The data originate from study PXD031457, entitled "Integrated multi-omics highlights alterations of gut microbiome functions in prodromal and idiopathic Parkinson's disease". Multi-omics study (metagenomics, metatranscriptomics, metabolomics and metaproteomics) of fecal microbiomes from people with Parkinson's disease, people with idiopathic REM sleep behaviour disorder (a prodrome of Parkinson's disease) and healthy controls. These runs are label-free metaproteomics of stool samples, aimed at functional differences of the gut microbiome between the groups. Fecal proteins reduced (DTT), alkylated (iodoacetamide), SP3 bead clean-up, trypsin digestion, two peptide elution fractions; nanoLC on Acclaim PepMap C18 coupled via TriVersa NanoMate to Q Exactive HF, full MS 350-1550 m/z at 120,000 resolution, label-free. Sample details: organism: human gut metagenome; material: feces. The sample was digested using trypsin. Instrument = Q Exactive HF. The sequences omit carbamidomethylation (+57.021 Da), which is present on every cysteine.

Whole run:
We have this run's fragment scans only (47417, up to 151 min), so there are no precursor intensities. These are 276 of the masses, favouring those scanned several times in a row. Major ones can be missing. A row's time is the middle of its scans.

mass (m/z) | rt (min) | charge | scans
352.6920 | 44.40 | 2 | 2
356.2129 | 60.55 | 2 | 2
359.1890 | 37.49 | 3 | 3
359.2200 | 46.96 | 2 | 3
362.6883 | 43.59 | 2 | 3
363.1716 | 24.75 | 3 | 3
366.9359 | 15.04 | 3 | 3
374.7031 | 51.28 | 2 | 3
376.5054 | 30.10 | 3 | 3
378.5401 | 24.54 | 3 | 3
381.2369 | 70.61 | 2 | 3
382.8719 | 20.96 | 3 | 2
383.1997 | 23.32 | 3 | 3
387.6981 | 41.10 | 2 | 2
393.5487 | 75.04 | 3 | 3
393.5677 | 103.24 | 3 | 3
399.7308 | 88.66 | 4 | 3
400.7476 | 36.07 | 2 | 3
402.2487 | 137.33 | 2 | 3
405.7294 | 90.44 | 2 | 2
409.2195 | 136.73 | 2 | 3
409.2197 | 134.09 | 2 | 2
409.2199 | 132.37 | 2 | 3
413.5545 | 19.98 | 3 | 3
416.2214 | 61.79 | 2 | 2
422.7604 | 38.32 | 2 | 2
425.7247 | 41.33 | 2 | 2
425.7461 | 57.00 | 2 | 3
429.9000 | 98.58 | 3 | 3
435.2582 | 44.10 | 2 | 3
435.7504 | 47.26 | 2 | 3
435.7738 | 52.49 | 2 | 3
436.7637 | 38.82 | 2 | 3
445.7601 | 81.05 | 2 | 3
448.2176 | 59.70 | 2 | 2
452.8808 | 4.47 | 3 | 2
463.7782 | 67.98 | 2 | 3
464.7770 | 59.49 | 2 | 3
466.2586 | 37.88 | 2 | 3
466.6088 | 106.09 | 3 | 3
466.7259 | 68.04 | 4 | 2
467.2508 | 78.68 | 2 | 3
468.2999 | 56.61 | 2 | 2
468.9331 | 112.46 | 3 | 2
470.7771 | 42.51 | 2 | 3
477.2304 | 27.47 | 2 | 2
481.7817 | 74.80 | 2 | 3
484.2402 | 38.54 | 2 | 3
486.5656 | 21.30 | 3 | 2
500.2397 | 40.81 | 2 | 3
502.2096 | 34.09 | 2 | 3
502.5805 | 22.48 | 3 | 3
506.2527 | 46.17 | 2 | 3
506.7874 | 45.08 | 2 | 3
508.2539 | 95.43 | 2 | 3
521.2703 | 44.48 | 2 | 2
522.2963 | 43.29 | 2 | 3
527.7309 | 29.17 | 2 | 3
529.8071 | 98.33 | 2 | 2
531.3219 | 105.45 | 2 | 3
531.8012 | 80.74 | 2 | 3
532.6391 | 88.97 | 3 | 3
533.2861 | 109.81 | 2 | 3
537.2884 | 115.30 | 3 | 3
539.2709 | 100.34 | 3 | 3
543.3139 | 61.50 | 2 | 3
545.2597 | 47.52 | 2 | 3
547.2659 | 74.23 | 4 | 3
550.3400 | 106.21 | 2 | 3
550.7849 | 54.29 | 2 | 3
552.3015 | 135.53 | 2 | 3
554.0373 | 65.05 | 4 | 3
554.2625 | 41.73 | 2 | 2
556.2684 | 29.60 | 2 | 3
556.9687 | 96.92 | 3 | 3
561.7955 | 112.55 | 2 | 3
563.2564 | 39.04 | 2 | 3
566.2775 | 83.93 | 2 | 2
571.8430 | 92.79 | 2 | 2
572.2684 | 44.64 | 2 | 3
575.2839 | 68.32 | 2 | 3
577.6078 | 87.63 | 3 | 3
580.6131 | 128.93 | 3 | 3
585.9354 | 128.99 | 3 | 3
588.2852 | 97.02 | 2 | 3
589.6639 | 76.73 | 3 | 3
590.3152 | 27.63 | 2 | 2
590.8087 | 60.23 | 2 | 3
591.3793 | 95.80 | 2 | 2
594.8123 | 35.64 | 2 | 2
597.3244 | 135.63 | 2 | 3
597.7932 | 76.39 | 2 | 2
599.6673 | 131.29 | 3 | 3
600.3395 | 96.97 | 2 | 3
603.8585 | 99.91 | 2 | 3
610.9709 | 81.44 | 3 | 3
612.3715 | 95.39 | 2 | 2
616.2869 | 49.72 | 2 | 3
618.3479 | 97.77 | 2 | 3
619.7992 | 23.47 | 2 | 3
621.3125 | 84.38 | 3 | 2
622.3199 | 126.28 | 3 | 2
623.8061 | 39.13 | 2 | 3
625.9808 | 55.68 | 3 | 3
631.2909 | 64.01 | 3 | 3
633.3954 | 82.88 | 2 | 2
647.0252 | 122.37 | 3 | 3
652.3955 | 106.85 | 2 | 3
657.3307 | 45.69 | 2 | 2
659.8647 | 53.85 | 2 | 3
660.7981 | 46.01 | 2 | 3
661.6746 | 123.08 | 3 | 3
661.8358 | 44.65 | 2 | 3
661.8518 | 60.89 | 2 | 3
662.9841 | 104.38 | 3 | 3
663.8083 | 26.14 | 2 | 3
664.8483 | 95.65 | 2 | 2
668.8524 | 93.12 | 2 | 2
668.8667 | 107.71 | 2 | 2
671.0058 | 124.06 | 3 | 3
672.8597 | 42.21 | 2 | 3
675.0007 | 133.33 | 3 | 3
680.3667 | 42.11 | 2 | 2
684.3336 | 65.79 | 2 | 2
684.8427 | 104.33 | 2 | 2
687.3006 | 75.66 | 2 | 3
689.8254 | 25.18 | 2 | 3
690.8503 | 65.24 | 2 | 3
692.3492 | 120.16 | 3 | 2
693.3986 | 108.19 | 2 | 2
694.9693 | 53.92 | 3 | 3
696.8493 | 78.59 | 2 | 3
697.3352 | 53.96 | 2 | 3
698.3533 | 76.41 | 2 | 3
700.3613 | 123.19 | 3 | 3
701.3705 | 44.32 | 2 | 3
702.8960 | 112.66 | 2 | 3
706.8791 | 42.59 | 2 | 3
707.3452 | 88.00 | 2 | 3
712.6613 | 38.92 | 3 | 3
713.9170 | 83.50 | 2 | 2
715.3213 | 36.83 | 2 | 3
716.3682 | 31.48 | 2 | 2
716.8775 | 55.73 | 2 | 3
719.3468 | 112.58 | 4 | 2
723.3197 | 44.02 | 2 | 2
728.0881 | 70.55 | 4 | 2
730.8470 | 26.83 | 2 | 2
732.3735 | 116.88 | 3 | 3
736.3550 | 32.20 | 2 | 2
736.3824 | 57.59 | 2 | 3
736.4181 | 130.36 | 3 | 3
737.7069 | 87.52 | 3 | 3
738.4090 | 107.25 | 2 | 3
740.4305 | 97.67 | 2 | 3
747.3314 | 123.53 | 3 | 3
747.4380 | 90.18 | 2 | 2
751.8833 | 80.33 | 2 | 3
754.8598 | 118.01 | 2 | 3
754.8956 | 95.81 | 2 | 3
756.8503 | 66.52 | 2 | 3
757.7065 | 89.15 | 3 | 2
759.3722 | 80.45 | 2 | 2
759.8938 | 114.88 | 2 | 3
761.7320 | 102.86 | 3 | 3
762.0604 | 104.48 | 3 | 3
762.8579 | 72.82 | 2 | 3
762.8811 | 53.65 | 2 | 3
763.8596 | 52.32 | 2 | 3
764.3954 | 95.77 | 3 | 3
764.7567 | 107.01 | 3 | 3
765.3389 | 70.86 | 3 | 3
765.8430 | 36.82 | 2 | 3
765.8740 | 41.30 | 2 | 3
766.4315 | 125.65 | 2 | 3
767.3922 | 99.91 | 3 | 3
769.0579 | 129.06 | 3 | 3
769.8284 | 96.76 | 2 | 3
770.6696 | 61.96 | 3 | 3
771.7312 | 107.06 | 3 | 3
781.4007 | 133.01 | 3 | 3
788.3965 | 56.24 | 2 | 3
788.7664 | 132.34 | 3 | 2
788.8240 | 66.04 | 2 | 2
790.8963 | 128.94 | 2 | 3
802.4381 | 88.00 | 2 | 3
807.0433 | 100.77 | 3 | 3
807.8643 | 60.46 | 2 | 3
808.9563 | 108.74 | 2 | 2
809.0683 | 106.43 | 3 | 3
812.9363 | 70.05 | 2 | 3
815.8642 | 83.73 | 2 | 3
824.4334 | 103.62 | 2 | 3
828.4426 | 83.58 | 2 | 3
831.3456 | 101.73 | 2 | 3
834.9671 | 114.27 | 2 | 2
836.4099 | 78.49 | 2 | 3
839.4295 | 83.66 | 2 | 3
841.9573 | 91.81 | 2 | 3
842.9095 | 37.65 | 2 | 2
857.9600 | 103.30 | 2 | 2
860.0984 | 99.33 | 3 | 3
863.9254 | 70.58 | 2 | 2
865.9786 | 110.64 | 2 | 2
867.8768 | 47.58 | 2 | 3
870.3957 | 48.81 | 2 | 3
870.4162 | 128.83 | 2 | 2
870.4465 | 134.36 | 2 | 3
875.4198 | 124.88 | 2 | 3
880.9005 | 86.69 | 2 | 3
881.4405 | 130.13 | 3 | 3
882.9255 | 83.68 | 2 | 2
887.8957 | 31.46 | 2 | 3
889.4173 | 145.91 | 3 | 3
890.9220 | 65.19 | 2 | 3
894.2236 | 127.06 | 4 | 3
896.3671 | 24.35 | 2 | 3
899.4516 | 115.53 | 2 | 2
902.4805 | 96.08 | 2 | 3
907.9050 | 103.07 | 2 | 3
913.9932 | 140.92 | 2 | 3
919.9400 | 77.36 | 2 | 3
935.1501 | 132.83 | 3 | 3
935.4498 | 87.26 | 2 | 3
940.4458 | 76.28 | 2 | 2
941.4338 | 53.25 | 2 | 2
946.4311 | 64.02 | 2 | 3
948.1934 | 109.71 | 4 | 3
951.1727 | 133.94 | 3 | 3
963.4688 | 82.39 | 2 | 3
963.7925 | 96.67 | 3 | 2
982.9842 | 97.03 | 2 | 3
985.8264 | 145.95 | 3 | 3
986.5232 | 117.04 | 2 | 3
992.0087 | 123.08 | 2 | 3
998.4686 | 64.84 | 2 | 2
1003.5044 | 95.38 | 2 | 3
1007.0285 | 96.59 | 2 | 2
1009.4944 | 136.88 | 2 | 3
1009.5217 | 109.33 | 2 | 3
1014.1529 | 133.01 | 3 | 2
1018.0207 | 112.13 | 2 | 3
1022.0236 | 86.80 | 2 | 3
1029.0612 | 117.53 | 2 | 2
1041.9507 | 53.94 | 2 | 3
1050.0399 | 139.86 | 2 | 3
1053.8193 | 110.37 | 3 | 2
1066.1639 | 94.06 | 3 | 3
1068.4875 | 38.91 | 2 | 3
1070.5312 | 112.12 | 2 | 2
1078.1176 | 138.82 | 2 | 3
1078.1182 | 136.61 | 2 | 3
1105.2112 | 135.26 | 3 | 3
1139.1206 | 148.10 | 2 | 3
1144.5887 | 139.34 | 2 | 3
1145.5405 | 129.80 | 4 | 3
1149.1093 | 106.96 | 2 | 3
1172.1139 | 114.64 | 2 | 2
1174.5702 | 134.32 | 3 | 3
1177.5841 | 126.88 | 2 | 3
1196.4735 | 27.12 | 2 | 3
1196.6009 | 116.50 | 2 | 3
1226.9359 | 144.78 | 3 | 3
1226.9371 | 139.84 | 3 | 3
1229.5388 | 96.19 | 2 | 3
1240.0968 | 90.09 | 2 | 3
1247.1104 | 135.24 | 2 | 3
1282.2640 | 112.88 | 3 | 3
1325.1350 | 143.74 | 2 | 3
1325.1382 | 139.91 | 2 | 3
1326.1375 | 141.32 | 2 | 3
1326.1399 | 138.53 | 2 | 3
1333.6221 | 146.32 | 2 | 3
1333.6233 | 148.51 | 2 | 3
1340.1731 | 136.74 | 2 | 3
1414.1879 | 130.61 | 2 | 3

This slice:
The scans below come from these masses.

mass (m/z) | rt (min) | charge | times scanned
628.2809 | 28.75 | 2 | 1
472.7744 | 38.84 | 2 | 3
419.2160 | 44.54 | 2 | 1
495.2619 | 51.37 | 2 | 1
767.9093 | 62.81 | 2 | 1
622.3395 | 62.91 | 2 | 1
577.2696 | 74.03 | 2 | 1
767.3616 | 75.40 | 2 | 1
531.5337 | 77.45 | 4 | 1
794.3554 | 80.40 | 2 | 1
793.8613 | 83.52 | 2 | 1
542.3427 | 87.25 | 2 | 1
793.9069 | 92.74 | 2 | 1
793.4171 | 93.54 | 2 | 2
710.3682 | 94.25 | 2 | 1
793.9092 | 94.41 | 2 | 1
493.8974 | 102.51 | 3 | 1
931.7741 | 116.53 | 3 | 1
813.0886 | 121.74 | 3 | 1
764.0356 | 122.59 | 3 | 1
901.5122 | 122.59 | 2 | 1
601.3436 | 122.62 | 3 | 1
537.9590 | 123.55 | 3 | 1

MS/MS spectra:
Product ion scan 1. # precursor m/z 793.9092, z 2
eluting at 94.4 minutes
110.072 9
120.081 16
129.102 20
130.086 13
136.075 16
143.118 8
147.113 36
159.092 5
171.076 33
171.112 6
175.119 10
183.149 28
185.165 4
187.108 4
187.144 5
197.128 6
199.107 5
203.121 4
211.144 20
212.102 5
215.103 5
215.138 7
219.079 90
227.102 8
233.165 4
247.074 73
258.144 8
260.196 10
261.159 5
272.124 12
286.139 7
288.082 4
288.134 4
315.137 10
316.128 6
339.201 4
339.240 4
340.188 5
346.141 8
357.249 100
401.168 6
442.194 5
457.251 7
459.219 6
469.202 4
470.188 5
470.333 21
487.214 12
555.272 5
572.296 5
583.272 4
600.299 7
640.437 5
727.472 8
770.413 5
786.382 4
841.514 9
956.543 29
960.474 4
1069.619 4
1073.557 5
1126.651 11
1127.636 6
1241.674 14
Peptide candidates: {"DMVDGLN[Deamidated]NSGIIPIK": "very likely"}
Peaks accounted for:
y1-H2O 129.102
y1-NH3 130.086
GL-CO internal 143.118
y1 147.113
GL internal 171.112
IP-CO internal 183.149
VD-CO internal 187.108
IP internal 211.144
VD internal 215.103
a2 219.079
b2 247.074
SGI internal 258.144
y2 260.196
VDG internal 272.124
DGL internal 286.139
y3-H2O 339.240
b3 346.141
y3 357.249
DGLN[Deamidated] internal 401.168
y4 470.333
y6 640.437
y7 727.472
y8 841.514
y9 956.543
y10 1069.619
y11 1126.651
y12 1241.674

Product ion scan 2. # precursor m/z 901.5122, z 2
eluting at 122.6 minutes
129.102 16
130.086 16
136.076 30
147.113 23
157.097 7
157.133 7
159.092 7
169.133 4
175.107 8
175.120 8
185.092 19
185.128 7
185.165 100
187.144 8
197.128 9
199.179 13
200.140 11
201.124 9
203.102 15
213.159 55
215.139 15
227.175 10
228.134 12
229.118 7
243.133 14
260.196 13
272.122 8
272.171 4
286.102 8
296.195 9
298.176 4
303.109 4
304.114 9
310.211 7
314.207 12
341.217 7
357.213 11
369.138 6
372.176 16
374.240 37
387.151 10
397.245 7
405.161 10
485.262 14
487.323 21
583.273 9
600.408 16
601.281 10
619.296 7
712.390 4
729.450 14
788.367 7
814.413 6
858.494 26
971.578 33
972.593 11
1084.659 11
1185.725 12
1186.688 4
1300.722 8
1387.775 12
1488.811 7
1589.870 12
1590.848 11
Peptide candidates: {"VITTSDTLLEELINLK": "near certain"}
Peaks accounted for:
y1-H2O 129.102
y1-NH3 130.086
y1 147.113
TT-CO internal 175.107
TT-H2O internal 185.092
a2 185.165
IT-CO internal 187.144
IT-H2O internal 197.128
LL-CO internal 199.179
IN-CO internal 200.140
TT internal 203.102
b2 213.159
IT internal 215.139
LL internal 227.175
IN internal 228.134
LE internal 243.133
y2 260.196
TSD-H2O internal 286.102
b3-H2O 296.195
TSD internal 304.114
b3 314.207
LIN internal 341.217
y3-NH3 357.213
LEE internal 372.176
y3 374.240
b4-H2O 397.245
TTSD internal 405.161
LLEE internal 485.262
y4 487.323
y5 600.408
y6 729.450
y7 858.494
y8 971.578
y9 1084.659
y11 1300.722
y12 1387.775
y13 1488.811
y14 1589.870

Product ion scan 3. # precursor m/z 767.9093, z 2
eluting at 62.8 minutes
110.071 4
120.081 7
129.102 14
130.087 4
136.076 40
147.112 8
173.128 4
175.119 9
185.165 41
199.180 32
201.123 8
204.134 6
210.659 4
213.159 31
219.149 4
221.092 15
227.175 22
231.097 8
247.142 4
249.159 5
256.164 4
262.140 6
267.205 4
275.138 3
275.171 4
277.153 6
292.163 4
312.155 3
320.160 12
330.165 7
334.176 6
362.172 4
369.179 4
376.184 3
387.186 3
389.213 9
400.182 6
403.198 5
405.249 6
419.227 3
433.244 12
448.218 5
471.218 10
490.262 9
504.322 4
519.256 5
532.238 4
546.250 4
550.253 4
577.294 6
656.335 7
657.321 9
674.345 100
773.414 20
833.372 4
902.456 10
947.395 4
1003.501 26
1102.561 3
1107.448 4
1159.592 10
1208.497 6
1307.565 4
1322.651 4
Peptide candidates: {"VLYGVTEVPSTNAGK": "near certain"}
Peaks accounted for:
y1-H2O 129.102
y1-NH3 130.087
Imm-Y 136.076
y1 147.112
VT-CO internal 173.128
a2 185.165
VT internal 201.123
y2 204.134
b2 213.159
YG internal 221.092
TE internal 231.097
LY-CO internal 249.159
y3 275.171
LY internal 277.153
VTE-H2O internal 312.155
YGV internal 320.160
VTE internal 330.165
LYG internal 334.176
GVTE internal 387.186
y4 389.213
PSTN internal 400.182
a4 405.249
b4 433.244
PSTNA internal 471.218
y5 490.262
y6 577.294
y7-H2O 656.335
y7-NH3 657.321
y7 674.345
y8 773.414
y9 902.456
y10 1003.501
y11 1102.561
y12 1159.592
y13 1322.651

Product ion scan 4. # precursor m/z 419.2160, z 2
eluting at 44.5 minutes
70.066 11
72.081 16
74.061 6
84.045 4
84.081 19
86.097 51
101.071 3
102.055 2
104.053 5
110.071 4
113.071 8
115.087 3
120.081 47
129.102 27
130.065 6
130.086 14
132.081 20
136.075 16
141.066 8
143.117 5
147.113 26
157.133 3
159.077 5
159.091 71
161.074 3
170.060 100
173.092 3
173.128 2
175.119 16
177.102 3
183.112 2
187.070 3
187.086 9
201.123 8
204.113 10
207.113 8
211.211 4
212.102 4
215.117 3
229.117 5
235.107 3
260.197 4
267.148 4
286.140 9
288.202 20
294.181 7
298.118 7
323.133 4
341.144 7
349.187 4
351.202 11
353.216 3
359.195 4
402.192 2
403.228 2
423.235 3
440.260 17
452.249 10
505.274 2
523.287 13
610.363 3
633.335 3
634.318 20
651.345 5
Peptide candidates: {"WQATGFK": "near certain"}
Peaks accounted for:
Imm-T 74.061
Imm-Q-NH3 84.045
Imm-K-NH3 84.081
Imm-Q 101.071
Imm-F 120.081
y1-H2O 129.102
y1-NH3 130.086
y1 147.113
Imm-W 159.091
y2 294.181
b2-NH3 298.118
y3 351.202
y4 452.249
y5-H2O 505.274
y5 523.287
y6-H2O 633.335
y6-NH3 634.318
y6 651.345

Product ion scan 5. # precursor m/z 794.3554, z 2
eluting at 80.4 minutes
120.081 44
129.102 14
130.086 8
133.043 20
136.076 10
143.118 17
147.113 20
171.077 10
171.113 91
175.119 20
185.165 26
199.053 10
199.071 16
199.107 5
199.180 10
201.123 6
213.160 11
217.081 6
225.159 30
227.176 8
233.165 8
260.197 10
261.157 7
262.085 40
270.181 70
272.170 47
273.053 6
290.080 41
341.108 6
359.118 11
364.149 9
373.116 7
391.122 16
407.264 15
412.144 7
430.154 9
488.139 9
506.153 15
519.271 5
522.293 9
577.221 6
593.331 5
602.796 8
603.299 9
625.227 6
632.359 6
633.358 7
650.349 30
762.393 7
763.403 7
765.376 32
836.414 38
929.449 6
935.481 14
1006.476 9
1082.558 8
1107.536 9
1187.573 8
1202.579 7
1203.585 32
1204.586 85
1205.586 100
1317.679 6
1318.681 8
Peptide candidates: {"CETDFVAN[Deamidated]GADFIK": "near certain"}
Peaks accounted for:
Imm-F 120.081
y1-H2O 129.102
y1-NH3 130.086
a1 133.043
y1 147.113
y2 260.197
a2 262.085
b2 290.080
N[Deamidated]GAD internal 359.118
TDF internal 364.149
b3-H2O 373.116
y3 407.264
b4-H2O 488.139
b4 506.153
y4 522.293
y5 593.331
y6 650.349
y7 765.376
y8 836.414
y9 935.481
y10 1082.558

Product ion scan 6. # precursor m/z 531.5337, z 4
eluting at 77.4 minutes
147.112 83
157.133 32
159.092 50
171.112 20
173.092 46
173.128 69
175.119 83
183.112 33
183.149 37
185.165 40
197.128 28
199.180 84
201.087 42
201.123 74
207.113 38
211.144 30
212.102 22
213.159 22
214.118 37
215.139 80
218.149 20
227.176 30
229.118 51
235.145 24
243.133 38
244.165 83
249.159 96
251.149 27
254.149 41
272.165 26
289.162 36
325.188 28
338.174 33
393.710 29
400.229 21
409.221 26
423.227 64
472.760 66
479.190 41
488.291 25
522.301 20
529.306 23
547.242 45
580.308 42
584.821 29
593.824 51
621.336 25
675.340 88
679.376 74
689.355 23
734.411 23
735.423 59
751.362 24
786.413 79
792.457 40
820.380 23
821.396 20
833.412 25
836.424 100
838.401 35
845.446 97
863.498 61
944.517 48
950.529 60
Peptide candidates: {"GTLHLNDSVEIVGIKEENR": "near certain"}
Peaks accounted for:
y1 175.119
a3 244.165
b3-H2O 254.149
b3 272.165
y2 289.162
y5++ 338.174
b4 409.221
y7++ 423.227
y8++ 472.760
b5 522.301
y9++ 529.306
y4 547.242
y10-H2O++ 584.821
y10++ 593.824
y5 675.340
y18+++ 689.355
b7 751.362
b8-H2O 820.380
b8 838.401
y7 845.446
y8 944.517

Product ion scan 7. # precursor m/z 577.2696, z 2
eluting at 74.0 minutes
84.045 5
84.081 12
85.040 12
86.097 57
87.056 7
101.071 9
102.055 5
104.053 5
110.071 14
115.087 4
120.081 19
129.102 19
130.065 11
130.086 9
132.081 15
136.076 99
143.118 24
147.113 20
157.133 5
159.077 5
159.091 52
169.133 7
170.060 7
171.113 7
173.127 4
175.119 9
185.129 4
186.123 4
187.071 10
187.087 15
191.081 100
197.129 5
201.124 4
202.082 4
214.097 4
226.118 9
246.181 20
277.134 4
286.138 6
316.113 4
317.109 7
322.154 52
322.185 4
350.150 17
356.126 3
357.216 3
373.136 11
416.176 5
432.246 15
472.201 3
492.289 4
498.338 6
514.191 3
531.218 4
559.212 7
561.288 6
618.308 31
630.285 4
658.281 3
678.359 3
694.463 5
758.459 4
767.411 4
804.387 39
Peptide candidates: {"YWWGEGEVK": "near certain"}
Peaks accounted for:
Imm-E-H2O 84.045
Imm-K-NH3 84.081
Imm-E 102.055
y1-H2O 129.102
y1-NH3 130.086
Imm-Y 136.076
y1 147.113
GE-CO internal 159.077
Imm-W 159.091
GE internal 187.071
y2 246.181
GEV internal 286.138
EGE internal 316.113
a2 322.154
b2 350.150
y3-H2O 357.216
GEGE internal 373.136
y4 432.246
y5 561.288
y6 618.308
y7 804.387

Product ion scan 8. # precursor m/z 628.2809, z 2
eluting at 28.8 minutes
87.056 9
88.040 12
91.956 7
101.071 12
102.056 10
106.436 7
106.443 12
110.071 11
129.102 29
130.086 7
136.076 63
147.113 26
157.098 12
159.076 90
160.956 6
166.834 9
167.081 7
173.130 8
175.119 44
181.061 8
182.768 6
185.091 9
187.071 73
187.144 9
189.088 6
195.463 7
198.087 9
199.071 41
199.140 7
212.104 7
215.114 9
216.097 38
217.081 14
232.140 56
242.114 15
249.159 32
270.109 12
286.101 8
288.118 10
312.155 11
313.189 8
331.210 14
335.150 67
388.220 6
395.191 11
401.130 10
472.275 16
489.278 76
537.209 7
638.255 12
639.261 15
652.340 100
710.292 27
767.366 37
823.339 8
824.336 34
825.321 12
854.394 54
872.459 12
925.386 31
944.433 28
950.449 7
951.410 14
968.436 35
Peptide candidates: {"DATNSDYGTVGR": "near certain"}
Peaks accounted for:
Imm-N 87.056
a1 88.040
VG-CO internal 129.102
Imm-Y 136.076
VG internal 157.098
a2 159.076
y1 175.119
b2 187.071
TN-H2O internal 198.087
y2-NH3 215.114
TN internal 216.097
y2 232.140
b3-H2O 270.109
b3 288.118
y3 331.210
y5 489.278
y6 652.340
y7 767.366
y8 854.394
y9-NH3 951.410
y9 968.436

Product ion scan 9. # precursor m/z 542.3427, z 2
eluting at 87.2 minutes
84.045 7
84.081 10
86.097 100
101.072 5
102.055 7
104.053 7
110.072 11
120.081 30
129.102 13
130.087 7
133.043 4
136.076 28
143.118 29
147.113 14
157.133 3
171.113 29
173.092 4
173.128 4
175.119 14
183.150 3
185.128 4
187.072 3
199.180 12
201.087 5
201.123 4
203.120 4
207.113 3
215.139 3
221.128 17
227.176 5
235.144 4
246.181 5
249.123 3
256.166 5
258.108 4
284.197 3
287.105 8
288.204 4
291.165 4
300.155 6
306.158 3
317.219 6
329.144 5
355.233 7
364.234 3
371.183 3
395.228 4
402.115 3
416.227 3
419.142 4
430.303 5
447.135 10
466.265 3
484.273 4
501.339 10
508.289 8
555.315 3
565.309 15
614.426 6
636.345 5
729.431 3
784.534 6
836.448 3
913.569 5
Peptide candidates: {"VAEGLIALAVK": "near certain"}
Peaks accounted for:
Imm-E-H2O 84.045
Imm-K-NH3 84.081
Imm-L/I 86.097
Imm-E 102.055
y1-H2O 129.102
y1-NH3 130.087
a2 143.118
y1 147.113
IA-CO internal 157.133
b2 171.113
AE-CO internal 173.092
IA internal 185.128
EG internal 187.072
LI-CO internal 199.180
AE internal 201.087
LI internal 227.176
y2 246.181
ALA internal 256.166
AEG internal 258.108
GLI internal 284.197
b3 300.155
y3 317.219
GLIA internal 355.233
y4 430.303
y5 501.339
y6 614.426
y8 784.534
y9 913.569

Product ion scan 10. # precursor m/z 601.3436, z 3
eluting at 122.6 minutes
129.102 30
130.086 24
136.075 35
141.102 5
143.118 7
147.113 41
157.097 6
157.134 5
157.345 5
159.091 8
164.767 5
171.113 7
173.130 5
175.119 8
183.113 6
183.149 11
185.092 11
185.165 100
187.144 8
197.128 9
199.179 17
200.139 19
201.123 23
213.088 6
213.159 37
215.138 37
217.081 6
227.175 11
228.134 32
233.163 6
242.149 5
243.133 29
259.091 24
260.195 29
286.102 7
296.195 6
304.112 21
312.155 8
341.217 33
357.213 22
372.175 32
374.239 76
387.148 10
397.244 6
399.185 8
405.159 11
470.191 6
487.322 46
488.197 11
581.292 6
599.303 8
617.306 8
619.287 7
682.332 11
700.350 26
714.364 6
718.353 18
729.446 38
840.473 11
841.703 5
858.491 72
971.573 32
Same neutral mass as scan 2, at another charge and at about the same time. Recurring here: scan 2's b2, y1, y2, y3, y4, y6, y7 and y8.
Peptide candidates: {"VITTSDTLLEELINLK": "near certain"}
Peaks accounted for:
y1-H2O 129.102
y1-NH3 130.086
y1 147.113
a2 185.165
IT-CO internal 187.144
IT-H2O internal 197.128
LL-CO internal 199.179
IN-CO internal 200.139
b2 213.159
IT internal 215.138
DT internal 217.081
LL internal 227.175
IN internal 228.134
LE internal 243.133
EE internal 259.091
y2 260.195
TSD-H2O internal 286.102
b3-H2O 296.195
TSD internal 304.112
LIN internal 341.217
y3-NH3 357.213
LEE internal 372.175
y3 374.239
b4-H2O 397.244
TTSD internal 405.159
y4 487.322
b6-H2O 599.303
b6 617.306
b7-H2O 700.350
b7 718.353
y6 729.446
y7-H2O 840.473
y7 858.491
y8 971.573

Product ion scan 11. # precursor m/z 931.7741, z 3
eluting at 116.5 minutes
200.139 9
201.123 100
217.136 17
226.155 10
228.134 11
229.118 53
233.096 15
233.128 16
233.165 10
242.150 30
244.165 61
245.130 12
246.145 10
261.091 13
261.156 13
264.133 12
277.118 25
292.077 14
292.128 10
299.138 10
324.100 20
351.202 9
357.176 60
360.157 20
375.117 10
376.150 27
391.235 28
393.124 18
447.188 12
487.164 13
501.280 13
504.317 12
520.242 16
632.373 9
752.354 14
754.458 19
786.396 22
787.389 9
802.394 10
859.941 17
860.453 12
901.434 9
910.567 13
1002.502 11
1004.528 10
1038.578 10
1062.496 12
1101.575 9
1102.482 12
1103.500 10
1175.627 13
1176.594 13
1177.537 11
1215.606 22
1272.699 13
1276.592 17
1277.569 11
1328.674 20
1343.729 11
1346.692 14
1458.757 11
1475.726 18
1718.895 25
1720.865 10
Peptide candidates: {"DLQYYCMTPYDASFQGVHILFPK": "near certain"}
Peaks accounted for:
a2 201.123
y2-H2O 226.155
b2 229.118
y2 244.165
b3 357.176
CMT-H2O internal 375.117
PYD internal 376.150
y3 391.235
CMT internal 393.124
PYDA internal 447.188
YYC internal 487.164
y4 504.317
b4 520.242
y6 754.458
y15++ 859.941
y8 910.567
y11 1272.699
y12 1343.729
y13 1458.757
y15 1718.895

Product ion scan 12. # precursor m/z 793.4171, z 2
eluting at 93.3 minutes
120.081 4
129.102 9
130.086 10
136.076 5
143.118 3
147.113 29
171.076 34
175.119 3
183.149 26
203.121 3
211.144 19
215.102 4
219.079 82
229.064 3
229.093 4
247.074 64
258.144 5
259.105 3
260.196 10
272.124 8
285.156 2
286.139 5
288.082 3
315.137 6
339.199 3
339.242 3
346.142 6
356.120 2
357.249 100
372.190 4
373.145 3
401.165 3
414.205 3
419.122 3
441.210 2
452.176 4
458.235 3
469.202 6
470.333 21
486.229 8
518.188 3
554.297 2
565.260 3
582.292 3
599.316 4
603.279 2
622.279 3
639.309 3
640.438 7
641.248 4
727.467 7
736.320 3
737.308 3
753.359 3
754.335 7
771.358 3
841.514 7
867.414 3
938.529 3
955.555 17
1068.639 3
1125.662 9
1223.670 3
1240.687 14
Against scan 1, this peptide measures about 0.98 Da lighter. Recurring here: that scan's b3, y1, y2, y3, y4, y6, y7 and y8. Moved by the same mass: scan 1's y9 to 955.555, y10 to 1068.639, y11 to 1125.662, y12 to 1240.687.
Peptide candidates: {"DMVDGLNNSGIIPIK": "near certain"}
Peaks accounted for:
y1-H2O 129.102
y1-NH3 130.086
y1 147.113
IP-CO internal 183.149
IP internal 211.144
VD internal 215.102
a2 219.079
b2-H2O 229.064
NN internal 229.093
b2 247.074
SGI internal 258.144
NSG internal 259.105
y2 260.196
VDG internal 272.124
GLN internal 285.156
DGL internal 286.139
b3 346.142
y3 357.249
NSGI internal 372.190
NNSG internal 373.145
y4 470.333
b5 518.188
y6 640.438
y7 727.467
y8 841.514
y9-NH3 938.529
y9 955.555
y10 1068.639
y11 1125.662
y12-NH3 1223.670
y12 1240.687

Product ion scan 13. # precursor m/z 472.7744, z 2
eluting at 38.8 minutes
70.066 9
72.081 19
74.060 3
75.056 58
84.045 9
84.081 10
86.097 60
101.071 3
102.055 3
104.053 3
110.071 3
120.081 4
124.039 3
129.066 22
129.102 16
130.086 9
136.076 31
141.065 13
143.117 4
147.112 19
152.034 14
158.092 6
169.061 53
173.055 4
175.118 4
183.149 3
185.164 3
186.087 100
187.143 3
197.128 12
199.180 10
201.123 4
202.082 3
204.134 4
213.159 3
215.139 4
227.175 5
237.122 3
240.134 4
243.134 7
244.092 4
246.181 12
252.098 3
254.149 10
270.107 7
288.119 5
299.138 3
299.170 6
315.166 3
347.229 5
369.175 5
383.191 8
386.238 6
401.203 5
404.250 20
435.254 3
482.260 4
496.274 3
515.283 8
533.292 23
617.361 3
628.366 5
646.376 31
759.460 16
Peptide candidates: {"GQILEGTVK": "near certain"}
Peaks accounted for:
Imm-V 72.081
Imm-T 74.060
Imm-E-H2O 84.045
Imm-K-NH3 84.081
Imm-L/I 86.097
Imm-Q 101.071
Imm-E 102.055
y1-H2O 129.102
y1-NH3 130.086
y1 147.112
a2 158.092
b2-NH3 169.061
b2 186.087
IL-CO internal 199.180
TV internal 201.123
LE-CO internal 215.139
IL internal 227.175
LE internal 243.134
y2 246.181
EGT-H2O internal 270.107
EGT internal 288.119
b3 299.170
y3 347.229
y4-H2O 386.238
LEGT internal 401.203
y4 404.250
y8-H2O++ 435.254
y5-H2O 515.283
y5 533.292
y6-H2O 628.366
y6 646.376
y7 759.460

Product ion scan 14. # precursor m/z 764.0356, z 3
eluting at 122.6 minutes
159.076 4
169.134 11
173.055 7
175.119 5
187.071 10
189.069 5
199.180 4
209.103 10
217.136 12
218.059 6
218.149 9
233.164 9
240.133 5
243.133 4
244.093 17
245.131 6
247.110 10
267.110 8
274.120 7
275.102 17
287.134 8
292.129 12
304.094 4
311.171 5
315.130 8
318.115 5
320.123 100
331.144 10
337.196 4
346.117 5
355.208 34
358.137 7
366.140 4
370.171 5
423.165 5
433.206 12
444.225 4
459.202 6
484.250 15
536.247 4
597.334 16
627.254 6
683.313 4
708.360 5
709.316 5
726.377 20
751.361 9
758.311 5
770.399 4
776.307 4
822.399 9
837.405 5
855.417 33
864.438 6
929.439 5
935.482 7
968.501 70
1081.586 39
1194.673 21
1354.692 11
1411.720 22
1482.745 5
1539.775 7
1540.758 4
Peptide candidates: {"DGFIMGEGAGCLILEELEHAK at M+1": "near certain"}
Peaks accounted for:
GE-CO internal 159.076
b2 173.055
GE internal 187.071
MG internal 189.069
HA internal 209.103
IM-CO internal 217.136
GC internal 218.059
y2 218.149
LE internal 243.133
GEG internal 244.093
IM internal 245.131
EH internal 267.110
CL internal 274.120
a3 292.129
GEGA internal 315.130
b3 320.123
GCL internal 331.144
y3-H2O 337.196
GAGC internal 346.117
y3 355.208
b4 433.206
GCLI internal 444.225
y4 484.250
y5 597.334
y6-H2O 708.360
y6 726.377
y14++ 770.399
y7-H2O 837.405
y7 855.417
y8 968.501
y9 1081.586
y10 1194.673
y11 1354.692
y12 1411.720
y13 1482.745
y14 1539.775

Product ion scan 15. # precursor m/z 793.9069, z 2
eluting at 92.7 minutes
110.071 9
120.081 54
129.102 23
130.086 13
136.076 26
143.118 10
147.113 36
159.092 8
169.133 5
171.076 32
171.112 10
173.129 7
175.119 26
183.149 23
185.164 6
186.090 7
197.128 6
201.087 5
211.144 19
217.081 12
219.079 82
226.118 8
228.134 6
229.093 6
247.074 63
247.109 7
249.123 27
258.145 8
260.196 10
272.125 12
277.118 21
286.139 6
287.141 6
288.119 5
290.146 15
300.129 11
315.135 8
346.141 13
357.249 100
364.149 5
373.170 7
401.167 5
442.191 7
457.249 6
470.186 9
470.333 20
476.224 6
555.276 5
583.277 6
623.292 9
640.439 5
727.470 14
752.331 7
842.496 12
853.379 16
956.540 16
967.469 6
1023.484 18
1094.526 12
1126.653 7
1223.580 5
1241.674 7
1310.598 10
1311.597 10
The same precursor as scan 1, but 2 min earlier. A modification may sit on another residue here, which would move the fragments between the two sites. Shared peaks include scan 1's y2, y3, y4, y6, y7, y9, y11 and y12.
Peptide candidates: {"DMVDGLNN[Deamidated]SGIIPIK": "very likely"}
Peaks accounted for:
y1-H2O 129.102
y1-NH3 130.086
GL-CO internal 143.118
y1 147.113
GL internal 171.112
IP-CO internal 183.149
IP internal 211.144
a2 219.079
LN internal 228.134
b2 247.074
SGI internal 258.145
y2 260.196
VDG internal 272.125
DGL internal 286.139
b3 346.141
y3 357.249
N[Deamidated]SGI internal 373.170
y4 470.333
y6 640.439
y7 727.470
y8 842.496
y9 956.540
y11 1126.653
y12 1241.674
b13-NH3 1310.598
b13-NH3 isotope 1311.597

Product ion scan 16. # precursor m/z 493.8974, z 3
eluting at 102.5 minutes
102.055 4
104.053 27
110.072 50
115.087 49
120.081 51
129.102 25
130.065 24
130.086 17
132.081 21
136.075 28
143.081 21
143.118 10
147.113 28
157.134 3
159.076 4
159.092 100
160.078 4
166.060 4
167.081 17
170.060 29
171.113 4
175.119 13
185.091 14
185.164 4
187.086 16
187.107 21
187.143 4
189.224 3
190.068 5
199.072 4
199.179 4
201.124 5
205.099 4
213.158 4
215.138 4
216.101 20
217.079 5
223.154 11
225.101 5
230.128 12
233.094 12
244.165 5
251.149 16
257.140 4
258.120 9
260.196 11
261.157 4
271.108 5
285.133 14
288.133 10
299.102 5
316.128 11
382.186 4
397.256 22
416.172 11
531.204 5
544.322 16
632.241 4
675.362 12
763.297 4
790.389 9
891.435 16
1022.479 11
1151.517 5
Peptide candidates: {"AAWEMTDMFHLK": "near certain"}
Peaks accounted for:
Imm-E 102.055
Imm-M 104.053
Imm-H 110.072
a2 115.087
Imm-F 120.081
y1-H2O 129.102
y1-NH3 130.086
b2 143.081
y1 147.113
Imm-W 159.092
TD-H2O internal 199.072
MT-CO internal 205.099
TD internal 217.079
HL-CO internal 223.154
MT internal 233.094
HL internal 251.149
FH-CO internal 257.140
y2 260.196
FH internal 285.133
WE-CO internal 288.133
WE internal 316.128
y3 397.256
MFH internal 416.172
DMFH internal 531.204
y4 544.322
y5 675.362
y6 790.389
y7 891.435
y8 1022.479
y9 1151.517

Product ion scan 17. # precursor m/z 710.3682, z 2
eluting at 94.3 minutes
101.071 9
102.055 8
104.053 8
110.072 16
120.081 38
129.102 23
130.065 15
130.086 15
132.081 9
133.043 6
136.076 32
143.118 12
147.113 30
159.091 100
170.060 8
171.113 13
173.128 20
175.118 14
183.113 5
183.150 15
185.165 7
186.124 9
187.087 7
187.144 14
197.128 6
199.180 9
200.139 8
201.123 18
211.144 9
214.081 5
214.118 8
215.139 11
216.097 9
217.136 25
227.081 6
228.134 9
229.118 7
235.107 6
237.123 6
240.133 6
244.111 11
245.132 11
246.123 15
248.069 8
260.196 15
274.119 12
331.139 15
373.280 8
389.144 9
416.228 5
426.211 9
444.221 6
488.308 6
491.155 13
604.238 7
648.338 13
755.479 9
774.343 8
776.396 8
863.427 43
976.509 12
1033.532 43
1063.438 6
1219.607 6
Peptide candidates: {"ISWGLSQCDILK": "near certain"}
Peaks accounted for:
Imm-Q 101.071
y1-H2O 129.102
y1-NH3 130.086
Imm-C(cam) 133.043
GL-CO internal 143.118
y1 147.113
Imm-W 159.091
GL internal 171.113
a2 173.128
b2-H2O 183.113
b2 201.123
SQ internal 216.097
DI internal 229.118
SW-CO internal 246.123
y2 260.196
SW internal 274.119
SWG internal 331.139
y3 373.280
a4 416.228
b4-H2O 426.211
b4 444.221
y4 488.308
SQCD internal 491.155
y5 648.338
y6 776.396
y7 863.427
y8 976.509
y9 1033.532
y10 1219.607

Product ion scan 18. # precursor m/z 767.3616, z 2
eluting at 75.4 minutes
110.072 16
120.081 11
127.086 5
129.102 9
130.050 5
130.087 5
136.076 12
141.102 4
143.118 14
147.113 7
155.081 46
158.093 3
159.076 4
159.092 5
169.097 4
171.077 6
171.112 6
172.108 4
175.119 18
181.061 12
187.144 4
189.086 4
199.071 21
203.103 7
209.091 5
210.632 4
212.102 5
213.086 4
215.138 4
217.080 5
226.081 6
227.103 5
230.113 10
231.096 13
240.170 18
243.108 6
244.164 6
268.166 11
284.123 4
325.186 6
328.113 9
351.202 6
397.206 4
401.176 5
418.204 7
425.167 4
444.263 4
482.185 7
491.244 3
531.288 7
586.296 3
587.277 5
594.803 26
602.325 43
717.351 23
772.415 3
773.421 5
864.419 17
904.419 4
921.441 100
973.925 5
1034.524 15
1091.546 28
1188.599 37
Peptide candidates: {"ESEPGIGFDALNER": "near certain"}
Peaks accounted for:
Imm-F 120.081
PG-CO internal 127.086
GI-CO internal 143.118
PG internal 155.081
y1-NH3 158.093
GI internal 171.112
y1 175.119
a2 189.086
b2-H2O 199.071
EP-H2O internal 209.091
b2 217.080
EP internal 227.103
PGI internal 268.166
EPG internal 284.123
PGIG internal 325.186
b3-H2O 328.113
EPGI internal 397.206
y3-NH3 401.176
y3 418.204
b4-H2O 425.167
b5-H2O 482.185
y4 531.288
PGIGFD internal 587.277
y11++ 594.803
y5 602.325
y6 717.351
y7 864.419
y8-NH3 904.419
y8 921.441
y9 1034.524
y10 1091.546
y11 1188.599

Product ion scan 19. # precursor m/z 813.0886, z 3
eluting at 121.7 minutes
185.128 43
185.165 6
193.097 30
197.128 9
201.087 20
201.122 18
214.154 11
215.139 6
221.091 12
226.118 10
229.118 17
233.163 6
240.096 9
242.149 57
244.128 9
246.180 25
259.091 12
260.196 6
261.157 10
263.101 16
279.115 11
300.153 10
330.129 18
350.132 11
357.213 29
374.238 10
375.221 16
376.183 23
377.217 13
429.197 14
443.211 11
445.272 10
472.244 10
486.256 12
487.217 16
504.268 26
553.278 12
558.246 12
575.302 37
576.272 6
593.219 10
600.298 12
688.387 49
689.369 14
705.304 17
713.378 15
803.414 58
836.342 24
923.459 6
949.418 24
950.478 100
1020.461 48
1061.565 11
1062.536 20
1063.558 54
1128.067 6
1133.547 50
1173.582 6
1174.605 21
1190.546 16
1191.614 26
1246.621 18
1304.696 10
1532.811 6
Peptide candidates: {"AIGYEQDKDILQIFDLAEEVK": "near certain"}
Peaks accounted for:
b2 185.128
GY-CO internal 193.097
AE internal 201.087
DI-CO internal 201.122
a3 214.154
GY internal 221.091
DI internal 229.118
IF-CO internal 233.163
b3 242.149
y4-NH3++ 244.128
y2 246.180
EE internal 259.091
IF internal 261.157
FD internal 263.101
DLA internal 300.153
AEE internal 330.129
GYE internal 350.132
y3-H2O 357.213
y3 375.221
IFD internal 376.183
DLAE internal 429.197
LAEE internal 443.211
y4-H2O 486.256
QDKD internal 487.217
y4 504.268
y5 575.302
y6 688.387
y7 803.414
b16-NH3++ 923.459
y8 950.478
b9 1020.461
y9 1063.558
b10 1133.547
y10-NH3 1174.605
y10 1191.614
b11 1246.621
y11 1304.696
y13 1532.811

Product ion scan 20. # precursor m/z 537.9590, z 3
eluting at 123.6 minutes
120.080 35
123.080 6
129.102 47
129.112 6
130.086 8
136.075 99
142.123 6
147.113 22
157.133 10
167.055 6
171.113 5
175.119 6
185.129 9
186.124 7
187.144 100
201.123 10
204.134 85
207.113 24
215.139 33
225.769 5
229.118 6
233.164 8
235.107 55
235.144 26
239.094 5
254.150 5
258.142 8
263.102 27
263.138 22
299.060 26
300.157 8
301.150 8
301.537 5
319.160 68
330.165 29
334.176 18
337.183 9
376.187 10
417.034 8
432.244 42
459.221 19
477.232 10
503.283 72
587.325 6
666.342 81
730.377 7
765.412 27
Peptide candidates: unidentified

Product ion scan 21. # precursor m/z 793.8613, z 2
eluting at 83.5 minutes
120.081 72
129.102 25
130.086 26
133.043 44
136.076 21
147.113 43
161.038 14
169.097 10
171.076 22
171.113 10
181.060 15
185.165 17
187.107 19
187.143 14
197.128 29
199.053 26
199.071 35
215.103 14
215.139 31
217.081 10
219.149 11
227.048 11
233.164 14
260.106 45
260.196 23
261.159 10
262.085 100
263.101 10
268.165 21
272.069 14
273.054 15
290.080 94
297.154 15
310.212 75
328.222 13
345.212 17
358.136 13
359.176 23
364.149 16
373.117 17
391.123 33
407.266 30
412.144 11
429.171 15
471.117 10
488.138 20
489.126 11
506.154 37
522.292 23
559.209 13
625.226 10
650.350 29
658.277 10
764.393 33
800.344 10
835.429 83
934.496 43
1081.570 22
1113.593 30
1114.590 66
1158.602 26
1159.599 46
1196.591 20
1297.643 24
Compared with scan 5, the neutral mass is about 0.99 Da lighter. Recurring here: that scan's b2, b4, y1, y2, y3, y4 and y6. Shifted by that mass: that scan's y7 to 764.393, y8 to 835.429, y9 to 934.496, y10 to 1081.570.
Peptide candidates: {"CETDFVANGADFIK": "near certain"}
Peaks accounted for:
Imm-F 120.081
y1-H2O 129.102
y1-NH3 130.086
a1 133.043
y1 147.113
VA internal 171.113
TD-H2O internal 199.071
TD internal 217.081
FI-CO internal 233.164
y2 260.196
FI internal 261.159
a2 262.085
DF internal 263.101
b2-H2O 272.069
b2 290.080
NGAD internal 358.136
TDF internal 364.149
b3-H2O 373.117
b3 391.123
y3 407.266
b4-H2O 488.138
b4 506.154
y4 522.292
y6 650.350
y7 764.393
y8 835.429
y9 934.496
y10 1081.570
y11 1196.591
y12 1297.643

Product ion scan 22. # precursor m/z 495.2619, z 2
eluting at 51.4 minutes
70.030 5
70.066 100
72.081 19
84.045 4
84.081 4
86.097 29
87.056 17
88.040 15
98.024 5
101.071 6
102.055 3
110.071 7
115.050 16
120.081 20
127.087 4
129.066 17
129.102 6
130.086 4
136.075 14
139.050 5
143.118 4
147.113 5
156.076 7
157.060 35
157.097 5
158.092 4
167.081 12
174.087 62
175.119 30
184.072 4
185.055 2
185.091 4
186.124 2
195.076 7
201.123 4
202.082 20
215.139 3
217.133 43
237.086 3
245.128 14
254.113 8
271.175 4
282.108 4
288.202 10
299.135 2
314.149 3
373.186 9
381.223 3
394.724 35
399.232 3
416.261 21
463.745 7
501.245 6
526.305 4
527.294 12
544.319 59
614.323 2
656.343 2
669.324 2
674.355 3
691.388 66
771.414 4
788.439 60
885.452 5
Peptide candidates: {"NSPFQQLR": "near certain"}
Peaks accounted for:
Imm-P 70.066
Imm-Q-NH3 84.045
Imm-L/I 86.097
a1 87.056
Imm-Q 101.071
Imm-F 120.081
SP-CO internal 157.097
y1-NH3 158.092
SP-H2O internal 167.081
a2 174.087
y1 175.119
b2-H2O 184.072
b2-NH3 185.055
SP internal 185.091
b2 202.082
PF-CO internal 217.133
PF internal 245.128
y2-NH3 271.175
b3-NH3 282.108
y2 288.202
b3 299.135
PFQ internal 373.186
y6++ 394.724
y3-NH3 399.232
y3 416.261
PFQQ internal 501.245
y4-H2O 526.305
y4-NH3 527.294
y4 544.319
y5-NH3 674.355
y5 691.388
y6-NH3 771.414
y6 788.439

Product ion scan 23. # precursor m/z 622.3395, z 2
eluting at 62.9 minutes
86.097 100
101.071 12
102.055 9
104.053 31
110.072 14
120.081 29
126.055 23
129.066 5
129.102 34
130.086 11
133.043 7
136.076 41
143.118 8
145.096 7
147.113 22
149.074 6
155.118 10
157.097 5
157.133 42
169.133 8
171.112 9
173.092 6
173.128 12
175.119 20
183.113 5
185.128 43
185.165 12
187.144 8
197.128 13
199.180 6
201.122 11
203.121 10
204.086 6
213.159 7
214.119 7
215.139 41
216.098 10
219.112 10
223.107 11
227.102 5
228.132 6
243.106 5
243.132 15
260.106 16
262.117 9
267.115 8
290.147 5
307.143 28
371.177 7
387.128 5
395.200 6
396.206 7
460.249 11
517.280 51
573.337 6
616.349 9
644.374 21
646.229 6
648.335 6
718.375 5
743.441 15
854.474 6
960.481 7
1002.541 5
Peptide candidates: {"ALVNTEVPICK": "near certain"}
Peaks accounted for:
Imm-L/I 86.097
Imm-E 102.055
y1-H2O 129.102
y1-NH3 130.086
Imm-C(cam) 133.043
y1 147.113
a2 157.133
b2 185.128
y2 307.143
PIC internal 371.177
y4 517.280
y5 616.349
y8 960.481

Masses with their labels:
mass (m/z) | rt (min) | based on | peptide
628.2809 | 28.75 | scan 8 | DATNSDYGTVGR
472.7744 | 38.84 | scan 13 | GQILEGTVK
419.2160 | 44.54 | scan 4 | WQATGFK
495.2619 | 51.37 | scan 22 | NSPFQQLR
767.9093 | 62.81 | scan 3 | VLYGVTEVPSTNAGK
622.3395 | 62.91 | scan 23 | ALVNTEVPICK
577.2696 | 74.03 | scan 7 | YWWGEGEVK
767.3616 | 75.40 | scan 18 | ESEPGIGFDALNER
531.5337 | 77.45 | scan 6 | GTLHLNDSVEIVGIKEENR
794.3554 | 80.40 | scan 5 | CETDFVAN[Deamidated]GADFIK
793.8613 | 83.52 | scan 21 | CETDFVANGADFIK
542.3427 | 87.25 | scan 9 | VAEGLIALAVK
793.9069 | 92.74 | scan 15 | DMVDGLNN[Deamidated]SGIIPIK
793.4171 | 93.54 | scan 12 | DMVDGLNNSGIIPIK
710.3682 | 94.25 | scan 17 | ISWGLSQCDILK
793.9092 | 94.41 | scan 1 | DMVDGLN[Deamidated]NSGIIPIK
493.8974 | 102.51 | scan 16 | AAWEMTDMFHLK
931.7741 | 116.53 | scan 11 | DLQYYCMTPYDASFQGVHILFPK
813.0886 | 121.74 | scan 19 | AIGYEQDKDILQIFDLAEEVK
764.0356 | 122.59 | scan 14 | DGFIMGEGAGCLILEELEHAK at M+1
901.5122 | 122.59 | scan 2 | VITTSDTLLEELINLK
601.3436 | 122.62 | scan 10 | VITTSDTLLEELINLK
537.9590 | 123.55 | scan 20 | no label